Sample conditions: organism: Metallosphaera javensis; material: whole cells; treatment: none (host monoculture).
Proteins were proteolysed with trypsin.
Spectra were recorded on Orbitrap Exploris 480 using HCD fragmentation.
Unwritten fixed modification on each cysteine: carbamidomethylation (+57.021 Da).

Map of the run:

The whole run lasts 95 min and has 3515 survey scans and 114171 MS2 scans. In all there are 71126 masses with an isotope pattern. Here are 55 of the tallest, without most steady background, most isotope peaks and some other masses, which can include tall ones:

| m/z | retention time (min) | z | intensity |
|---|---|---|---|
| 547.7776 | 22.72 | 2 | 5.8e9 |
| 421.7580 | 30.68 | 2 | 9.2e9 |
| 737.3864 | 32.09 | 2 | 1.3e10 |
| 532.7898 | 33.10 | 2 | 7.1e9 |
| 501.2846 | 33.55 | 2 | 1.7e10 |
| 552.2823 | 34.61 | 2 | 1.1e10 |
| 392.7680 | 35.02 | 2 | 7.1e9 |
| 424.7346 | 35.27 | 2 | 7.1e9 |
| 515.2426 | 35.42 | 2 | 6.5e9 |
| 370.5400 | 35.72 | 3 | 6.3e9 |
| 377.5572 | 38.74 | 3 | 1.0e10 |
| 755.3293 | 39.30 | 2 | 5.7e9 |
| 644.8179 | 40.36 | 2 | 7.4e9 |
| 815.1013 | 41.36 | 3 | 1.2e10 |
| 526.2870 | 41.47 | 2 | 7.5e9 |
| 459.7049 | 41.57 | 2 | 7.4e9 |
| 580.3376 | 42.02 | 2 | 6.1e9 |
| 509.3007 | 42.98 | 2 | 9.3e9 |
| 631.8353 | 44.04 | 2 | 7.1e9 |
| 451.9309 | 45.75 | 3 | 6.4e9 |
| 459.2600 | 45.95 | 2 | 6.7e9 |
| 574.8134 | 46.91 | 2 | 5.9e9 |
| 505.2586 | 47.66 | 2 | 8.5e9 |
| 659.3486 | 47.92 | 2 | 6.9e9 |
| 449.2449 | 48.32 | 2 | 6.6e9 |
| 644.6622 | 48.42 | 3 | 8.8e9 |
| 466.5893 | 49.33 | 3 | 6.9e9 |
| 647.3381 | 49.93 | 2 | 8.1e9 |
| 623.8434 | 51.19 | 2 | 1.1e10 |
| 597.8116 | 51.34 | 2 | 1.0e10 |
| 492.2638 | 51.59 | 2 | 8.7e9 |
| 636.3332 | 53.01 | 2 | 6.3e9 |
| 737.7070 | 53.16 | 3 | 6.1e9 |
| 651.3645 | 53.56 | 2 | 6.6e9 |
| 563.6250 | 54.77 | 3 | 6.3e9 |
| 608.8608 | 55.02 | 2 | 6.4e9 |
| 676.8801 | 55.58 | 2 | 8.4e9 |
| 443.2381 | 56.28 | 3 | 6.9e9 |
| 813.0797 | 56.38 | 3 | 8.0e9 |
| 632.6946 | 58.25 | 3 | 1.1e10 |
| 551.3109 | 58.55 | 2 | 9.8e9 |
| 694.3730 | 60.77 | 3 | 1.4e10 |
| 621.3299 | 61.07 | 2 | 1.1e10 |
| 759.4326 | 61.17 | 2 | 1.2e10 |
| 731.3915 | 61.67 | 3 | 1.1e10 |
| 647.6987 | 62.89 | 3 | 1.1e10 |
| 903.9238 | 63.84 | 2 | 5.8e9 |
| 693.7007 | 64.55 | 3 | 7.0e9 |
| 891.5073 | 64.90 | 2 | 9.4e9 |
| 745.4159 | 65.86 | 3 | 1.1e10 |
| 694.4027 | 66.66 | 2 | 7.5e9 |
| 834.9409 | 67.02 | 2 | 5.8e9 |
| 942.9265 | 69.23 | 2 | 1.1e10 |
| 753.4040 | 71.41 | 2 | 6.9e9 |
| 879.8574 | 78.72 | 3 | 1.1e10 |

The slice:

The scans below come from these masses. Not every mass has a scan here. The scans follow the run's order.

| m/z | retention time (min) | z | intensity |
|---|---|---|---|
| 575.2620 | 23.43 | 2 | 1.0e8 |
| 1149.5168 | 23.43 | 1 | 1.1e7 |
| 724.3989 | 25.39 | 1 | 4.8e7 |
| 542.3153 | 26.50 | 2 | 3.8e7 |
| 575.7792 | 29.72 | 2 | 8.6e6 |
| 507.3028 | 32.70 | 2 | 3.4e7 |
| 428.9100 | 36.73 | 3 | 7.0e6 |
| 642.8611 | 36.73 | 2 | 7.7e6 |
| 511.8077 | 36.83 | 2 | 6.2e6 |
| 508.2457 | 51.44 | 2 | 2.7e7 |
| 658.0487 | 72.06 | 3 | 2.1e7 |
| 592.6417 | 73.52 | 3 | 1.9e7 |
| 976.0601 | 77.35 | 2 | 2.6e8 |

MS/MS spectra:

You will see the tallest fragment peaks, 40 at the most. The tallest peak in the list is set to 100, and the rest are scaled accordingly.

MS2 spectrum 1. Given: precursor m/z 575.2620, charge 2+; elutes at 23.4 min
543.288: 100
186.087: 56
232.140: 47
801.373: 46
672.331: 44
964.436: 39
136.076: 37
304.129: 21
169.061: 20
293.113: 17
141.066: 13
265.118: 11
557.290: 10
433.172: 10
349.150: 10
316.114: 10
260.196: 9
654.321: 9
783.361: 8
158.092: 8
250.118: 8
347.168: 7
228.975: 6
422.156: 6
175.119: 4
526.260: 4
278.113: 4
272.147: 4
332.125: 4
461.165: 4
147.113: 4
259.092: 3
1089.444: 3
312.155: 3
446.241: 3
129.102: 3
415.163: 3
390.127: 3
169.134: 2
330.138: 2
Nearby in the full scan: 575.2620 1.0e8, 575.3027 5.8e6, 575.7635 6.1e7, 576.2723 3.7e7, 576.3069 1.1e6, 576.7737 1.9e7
Annotation:
* 543.288 = y5
* 186.087 = b2
* 232.140 = y2
* 801.373 = y7
* 672.331 = y6
* 964.436 = y8
* 136.076 = Imm-Y
* 169.061 = b2-17
* 293.113 = YE internal
* 265.118 = YE-28 internal
* 349.150 = b3
* 654.321 = y6-18
* 783.361 = y7-18
* 158.092 = a2
* 250.118 = NY-28 internal
* 347.168 = y3
* 422.156 = YEE internal
* 175.119 = y1
* 526.260 = y5-17
* 278.113 = NY internal
* 272.147 = y5^2+
* 332.125 = b3-17
* 461.165 = b4-17
* 259.092 = EE internal
* 312.155 = PVD internal
* 330.138 = y3-17
Sequence: ANYEEPVDGR, 0.99

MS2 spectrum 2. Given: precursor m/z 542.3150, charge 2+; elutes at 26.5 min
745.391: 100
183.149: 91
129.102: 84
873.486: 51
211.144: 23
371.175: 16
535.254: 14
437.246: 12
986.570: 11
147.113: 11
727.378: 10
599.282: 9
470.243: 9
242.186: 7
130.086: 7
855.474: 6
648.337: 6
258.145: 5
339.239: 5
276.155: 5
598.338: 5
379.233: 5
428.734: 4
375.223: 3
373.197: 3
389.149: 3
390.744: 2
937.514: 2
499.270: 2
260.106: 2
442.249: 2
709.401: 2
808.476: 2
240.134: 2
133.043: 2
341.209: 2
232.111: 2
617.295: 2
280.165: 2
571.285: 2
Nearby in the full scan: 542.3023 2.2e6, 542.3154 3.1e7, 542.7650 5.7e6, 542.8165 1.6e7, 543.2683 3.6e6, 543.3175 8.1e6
Annotation:
* 745.391 = y6
* 183.149 = a2
* 129.102 = y1-18
* 873.486 = y7
* 211.144 = b2
* 371.175 = PLC internal
* 535.254 = y4
* 437.246 = y7^2+
* 986.570 = y8
* 147.113 = y1
* 727.378 = y6-18
* 599.282 = PLCVE internal
* 470.243 = PLCV internal
* 242.186 = IK internal
* 130.086 = y1-17
* 855.474 = y7-18
* 648.337 = y5
* 258.145 = y2-18
* 339.239 = b3
* 276.155 = y2
* 428.734 = y7-17^2+
* 375.223 = y3
* 373.197 = y6^2+
* 389.149 = CVE internal
* 937.514 = b8
* 499.270 = KPLC internal
* 260.106 = CV internal
* 709.401 = b6
* 808.476 = b7
* 133.043 = Imm-C(cam)
* 232.111 = CV-28 internal
Sequence: PIKPLCVEK, 0.99

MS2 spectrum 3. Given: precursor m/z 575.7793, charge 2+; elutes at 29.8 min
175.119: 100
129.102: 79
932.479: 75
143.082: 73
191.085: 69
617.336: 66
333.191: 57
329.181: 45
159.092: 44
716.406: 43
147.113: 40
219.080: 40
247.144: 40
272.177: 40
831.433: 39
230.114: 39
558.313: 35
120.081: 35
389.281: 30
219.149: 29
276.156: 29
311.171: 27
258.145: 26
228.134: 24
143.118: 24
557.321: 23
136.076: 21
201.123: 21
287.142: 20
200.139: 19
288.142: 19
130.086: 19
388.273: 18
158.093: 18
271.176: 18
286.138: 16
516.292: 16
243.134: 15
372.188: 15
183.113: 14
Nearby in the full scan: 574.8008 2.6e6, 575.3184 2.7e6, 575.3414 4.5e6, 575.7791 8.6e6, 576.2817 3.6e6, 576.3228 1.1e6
Annotation:
* 175.119 = y1
* 932.479 = y9
* 191.085 = a2
* 617.336 = y6
* 716.406 = y7
* 219.080 = b2
* 831.433 = y8
* 228.134 = GGI internal
* 158.093 = y1-17
* 271.176 = y2-17
* 516.292 = y5
* 372.188 = VTNG internal
Sequence: SMTDVTNGGIR, 0.99

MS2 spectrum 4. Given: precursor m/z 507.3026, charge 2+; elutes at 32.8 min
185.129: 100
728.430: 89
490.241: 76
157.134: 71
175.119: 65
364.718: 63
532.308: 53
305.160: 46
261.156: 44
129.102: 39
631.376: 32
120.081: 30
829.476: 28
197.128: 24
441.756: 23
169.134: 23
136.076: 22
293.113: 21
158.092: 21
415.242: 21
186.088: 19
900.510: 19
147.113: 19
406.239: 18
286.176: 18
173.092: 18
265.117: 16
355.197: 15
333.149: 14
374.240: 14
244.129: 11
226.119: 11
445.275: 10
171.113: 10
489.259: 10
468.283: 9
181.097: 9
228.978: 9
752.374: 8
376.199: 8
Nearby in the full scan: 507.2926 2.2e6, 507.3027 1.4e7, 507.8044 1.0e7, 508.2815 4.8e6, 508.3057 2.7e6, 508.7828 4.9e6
Annotation:
* 185.129 = b2
* 728.430 = y7
* 157.134 = a2
* 364.718 = y7^2+
* 532.308 = y5
* 261.156 = y2
* 129.102 = y1-18
* 631.376 = y6
* 829.476 = y8
* 197.128 = PV internal
* 441.756 = y9-18^2+
* 169.134 = PV-28 internal
* 415.242 = y8^2+
* 900.510 = y9
* 147.113 = y1
* 406.239 = y8-18^2+
* 286.176 = b3
* 173.092 = AT internal
* 355.197 = PVSA internal
* 374.240 = y3
* 244.129 = y2-17
* 445.275 = y4
* 468.283 = PVSAL internal
Sequence: IATPVSALNK, 0.99

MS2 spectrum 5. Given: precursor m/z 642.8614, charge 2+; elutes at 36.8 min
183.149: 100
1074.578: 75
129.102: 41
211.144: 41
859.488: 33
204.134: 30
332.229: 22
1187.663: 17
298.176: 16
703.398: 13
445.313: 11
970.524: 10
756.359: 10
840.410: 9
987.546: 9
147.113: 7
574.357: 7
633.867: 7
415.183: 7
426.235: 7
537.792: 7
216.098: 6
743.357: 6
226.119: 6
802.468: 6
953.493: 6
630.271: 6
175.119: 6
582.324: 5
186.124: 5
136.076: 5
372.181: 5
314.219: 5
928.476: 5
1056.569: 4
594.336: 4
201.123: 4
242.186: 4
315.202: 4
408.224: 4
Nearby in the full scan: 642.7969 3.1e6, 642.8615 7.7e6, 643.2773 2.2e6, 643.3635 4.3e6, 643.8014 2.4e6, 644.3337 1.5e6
Annotation:
* 183.149 = a2
* 1074.578 = y10
* 129.102 = y1-18
* 211.144 = b2
* 859.488 = y8
* 204.134 = y2
* 332.229 = y3
* 1187.663 = y11
* 298.176 = b3
* 703.398 = y6
* 445.313 = y4
* 970.524 = y9-17
* 840.410 = b8
* 987.546 = y9
* 147.113 = y1
* 574.357 = y5
* 415.183 = GVEE internal
* 426.235 = b4
* 537.792 = y10^2+
* 216.098 = SQ internal
* 802.468 = y7
* 953.493 = b9
* 582.324 = b6
* 186.124 = y2-18
* 314.219 = y3-18
* 1056.569 = y10-18
* 594.336 = y11^2+
* 201.123 = LS internal
* 242.186 = IK internal
* 315.202 = y3-17
* 408.224 = b4-18
Sequence: PLSQGVEEIKGK, 0.99

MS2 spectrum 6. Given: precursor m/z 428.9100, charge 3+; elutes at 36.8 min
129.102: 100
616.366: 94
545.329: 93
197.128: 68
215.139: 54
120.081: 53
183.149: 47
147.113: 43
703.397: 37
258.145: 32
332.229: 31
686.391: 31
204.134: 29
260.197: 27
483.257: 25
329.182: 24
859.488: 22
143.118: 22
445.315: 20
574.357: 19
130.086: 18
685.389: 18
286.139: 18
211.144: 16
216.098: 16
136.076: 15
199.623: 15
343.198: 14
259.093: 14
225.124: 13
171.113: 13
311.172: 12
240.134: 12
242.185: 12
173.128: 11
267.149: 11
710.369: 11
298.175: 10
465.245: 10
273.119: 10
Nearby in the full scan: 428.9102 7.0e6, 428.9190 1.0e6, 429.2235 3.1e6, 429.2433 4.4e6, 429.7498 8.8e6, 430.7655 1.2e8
Same neutral mass as scan 5, at another charge and at about the same time. The peaks in common include scan 5's b3, y1, y2, y3, y4, y5, y6 and y8.
Annotation:
* 129.102 = y1-18
* 183.149 = a2
* 147.113 = y1
* 703.397 = y6
* 332.229 = y3
* 204.134 = y2
* 483.257 = b5
* 329.182 = LSQ internal
* 859.488 = y8
* 445.315 = y4
* 574.357 = y5
* 130.086 = y1-17
* 685.389 = y6-18
* 286.139 = GVE internal
* 211.144 = b2
* 343.198 = y6-18^2+
* 311.172 = LSQ-18 internal
* 298.175 = b3
* 465.245 = b5-18
* 273.119 = SQG internal
Sequence: PLSQGVEEIKGK, 0.99

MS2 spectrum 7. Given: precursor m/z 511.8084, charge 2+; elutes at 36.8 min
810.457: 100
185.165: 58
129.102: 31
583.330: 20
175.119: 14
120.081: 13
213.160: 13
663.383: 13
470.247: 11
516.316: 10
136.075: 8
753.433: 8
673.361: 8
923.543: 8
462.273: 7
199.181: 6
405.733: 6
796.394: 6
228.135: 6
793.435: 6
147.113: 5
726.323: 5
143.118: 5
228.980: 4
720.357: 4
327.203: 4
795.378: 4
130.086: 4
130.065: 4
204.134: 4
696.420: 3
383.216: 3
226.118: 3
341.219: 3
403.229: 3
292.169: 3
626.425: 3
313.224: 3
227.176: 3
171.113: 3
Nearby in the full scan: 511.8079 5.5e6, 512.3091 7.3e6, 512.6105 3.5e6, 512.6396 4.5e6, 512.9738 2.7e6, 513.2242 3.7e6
Annotation:
* 810.457 = y8
* 185.165 = a2
* 583.330 = y5
* 175.119 = y1
* 213.160 = b2
* 470.247 = y4
* 753.433 = y7
* 923.543 = y9
* 462.273 = y9^2+
* 199.181 = IL-28 internal
* 405.733 = y8^2+
* 228.135 = IGG internal
* 793.435 = y8-17
* 143.118 = IG-28 internal
* 327.203 = b4
* 696.420 = y6
* 383.216 = y3
* 341.219 = IGGI internal
* 292.169 = y5^2+
* 227.176 = IL internal
* 171.113 = IG internal
Sequence: VIGGILSHAR, 0.99

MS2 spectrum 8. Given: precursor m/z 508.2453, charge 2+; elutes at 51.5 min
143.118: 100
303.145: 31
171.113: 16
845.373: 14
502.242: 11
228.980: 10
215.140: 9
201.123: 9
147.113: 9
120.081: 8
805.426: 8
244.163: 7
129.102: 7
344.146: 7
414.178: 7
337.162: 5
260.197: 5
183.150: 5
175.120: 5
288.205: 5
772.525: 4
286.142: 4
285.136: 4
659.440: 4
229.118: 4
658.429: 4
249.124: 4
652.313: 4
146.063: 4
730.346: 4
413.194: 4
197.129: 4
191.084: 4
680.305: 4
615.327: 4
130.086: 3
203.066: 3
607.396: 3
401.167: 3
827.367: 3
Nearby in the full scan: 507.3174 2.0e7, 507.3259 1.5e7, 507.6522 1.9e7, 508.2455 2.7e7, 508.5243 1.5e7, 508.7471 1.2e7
Annotation:
* 143.118 = a2
* 303.145 = y2
* 171.113 = b2
* 845.373 = y7
* 502.242 = y4
* 201.123 = ID-28 internal
* 120.081 = Imm-F
* 344.146 = IDD internal
* 414.178 = y3-17
* 337.162 = AQH internal
* 286.142 = b3
* 285.136 = y2-18
* 229.118 = ID internal
* 730.346 = y6
* 413.194 = y3-18
* 615.327 = y5
* 401.167 = b4
* 827.367 = y7-18
Sequence: GIDDIAQHF, 0.99

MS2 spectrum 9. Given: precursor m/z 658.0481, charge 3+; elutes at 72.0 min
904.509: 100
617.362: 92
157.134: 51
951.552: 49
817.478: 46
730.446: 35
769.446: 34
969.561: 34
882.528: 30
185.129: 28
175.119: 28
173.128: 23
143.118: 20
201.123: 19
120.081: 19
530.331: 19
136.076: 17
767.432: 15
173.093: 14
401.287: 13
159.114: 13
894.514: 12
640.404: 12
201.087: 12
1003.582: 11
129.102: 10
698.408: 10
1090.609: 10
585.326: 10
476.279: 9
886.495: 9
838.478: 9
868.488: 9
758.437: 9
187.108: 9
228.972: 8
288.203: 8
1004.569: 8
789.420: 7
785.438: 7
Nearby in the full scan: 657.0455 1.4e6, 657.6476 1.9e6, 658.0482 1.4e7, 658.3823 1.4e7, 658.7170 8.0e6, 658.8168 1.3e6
Annotation:
* 904.509 = y8
* 617.362 = y5
* 157.134 = a2
* 951.552 = b9-18
* 817.478 = y7
* 730.446 = y6
* 769.446 = b7
* 969.561 = b9
* 882.528 = b8
* 185.129 = b2
* 175.119 = y1
* 173.128 = LS-28 internal
* 201.123 = LS internal
* 530.331 = y4
* 173.093 = AE-28 internal
* 401.287 = y3
* 159.114 = SV-28 internal
* 894.514 = y16^2+
* 640.404 = b6
* 201.087 = AE internal
* 1003.582 = y9
* 1090.609 = y10
* 476.279 = b9-18^2+
* 886.495 = y8-18
* 187.108 = SV internal
* 288.203 = y2
Sequence: ALAEK[+14.0157]LELSVSSLSEIIR, 0.65; else ALAE[+14.0157]KLELSVSSLSEIIR, 0.20; else something else, 0.15

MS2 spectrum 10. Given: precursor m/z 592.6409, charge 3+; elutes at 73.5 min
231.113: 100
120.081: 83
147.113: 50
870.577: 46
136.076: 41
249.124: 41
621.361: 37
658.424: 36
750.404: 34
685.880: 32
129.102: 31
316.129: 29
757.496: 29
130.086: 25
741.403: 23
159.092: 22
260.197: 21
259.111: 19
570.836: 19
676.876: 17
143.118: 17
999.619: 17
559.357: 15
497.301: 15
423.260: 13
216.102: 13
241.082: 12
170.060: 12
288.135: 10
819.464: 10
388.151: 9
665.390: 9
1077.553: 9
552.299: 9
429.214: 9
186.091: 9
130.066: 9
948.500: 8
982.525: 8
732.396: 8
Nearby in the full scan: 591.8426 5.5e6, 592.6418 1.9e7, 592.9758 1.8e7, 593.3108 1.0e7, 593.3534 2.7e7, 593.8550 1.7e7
Annotation:
* 120.081 = Imm-F
* 147.113 = y1
* 136.076 = Imm-Y
* 249.124 = a2
* 621.361 = y10^2+
* 750.404 = y12^2+
* 685.880 = y11^2+
* 129.102 = y1-18
* 130.086 = y1-17
* 741.403 = y12-18^2+
* 260.197 = y2
* 259.111 = b2-18
* 570.836 = y9^2+
* 676.876 = y11-18^2+
* 497.301 = y8^2+
* 423.260 = y3
* 388.151 = b3-18
* 665.390 = y5
* 552.299 = y4
Sequence: EFEETFSK[+14.0157]VLEYLK, 0.85; else something else, 0.15

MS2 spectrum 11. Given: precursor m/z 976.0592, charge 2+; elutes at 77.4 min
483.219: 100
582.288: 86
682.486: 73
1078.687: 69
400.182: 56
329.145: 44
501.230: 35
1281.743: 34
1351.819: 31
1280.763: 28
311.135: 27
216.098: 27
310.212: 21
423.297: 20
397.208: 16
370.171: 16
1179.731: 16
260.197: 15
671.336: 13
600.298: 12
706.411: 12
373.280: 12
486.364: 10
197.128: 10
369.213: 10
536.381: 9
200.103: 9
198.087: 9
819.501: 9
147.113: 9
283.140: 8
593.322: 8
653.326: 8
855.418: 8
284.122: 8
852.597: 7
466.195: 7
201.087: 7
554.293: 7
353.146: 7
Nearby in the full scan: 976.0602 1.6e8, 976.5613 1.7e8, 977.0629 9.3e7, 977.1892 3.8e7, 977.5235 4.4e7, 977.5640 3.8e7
Annotation:
* 483.219 = b5-18
* 582.288 = b6-18
* 682.486 = y6
* 1078.687 = y10
* 400.182 = b4
* 329.145 = b3
* 501.230 = b5
* 1351.819 = y13
* 311.135 = b3-18
* 216.098 = SQ internal
* 310.212 = IPV internal
* 423.297 = IPVI internal
* 397.208 = PEGI internal
* 1179.731 = y11
* 260.197 = y2
* 671.336 = b7
* 600.298 = b6
* 373.280 = y3
* 486.364 = y4
* 197.128 = PV internal
* 536.381 = PVIIL internal
* 200.103 = QA internal
* 198.087 = SQ-18 internal
* 147.113 = y1
* 653.326 = b7-18
* 855.418 = b9-18
* 284.122 = PEG internal
* 852.597 = y8
* 201.087 = b2
Sequence: [+42.0106]-ASQATVATTPEGIPVIILK, 0.99

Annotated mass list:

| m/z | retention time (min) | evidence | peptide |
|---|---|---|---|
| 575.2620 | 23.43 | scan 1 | ANYEEPVDGR |
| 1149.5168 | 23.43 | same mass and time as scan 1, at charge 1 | ANYEEPVDGR |
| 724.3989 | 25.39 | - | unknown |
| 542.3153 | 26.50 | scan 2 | PIKPLCVEK |
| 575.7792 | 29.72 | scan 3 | SMTDVTNGGIR |
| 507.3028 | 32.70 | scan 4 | IATPVSALNK |
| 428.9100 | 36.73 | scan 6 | PLSQGVEEIKGK |
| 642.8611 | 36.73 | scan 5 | PLSQGVEEIKGK |
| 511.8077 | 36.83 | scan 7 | VIGGILSHAR |
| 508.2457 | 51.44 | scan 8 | GIDDIAQHF |
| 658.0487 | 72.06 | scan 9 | ALAEK[+14.0157]LELSVSSLSEIIR (site uncertain) |
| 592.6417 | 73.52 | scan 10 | EFEETFSK[+14.0157]VLEYLK |
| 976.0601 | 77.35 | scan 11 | [+42.0106]-ASQATVATTPEGIPVIILK |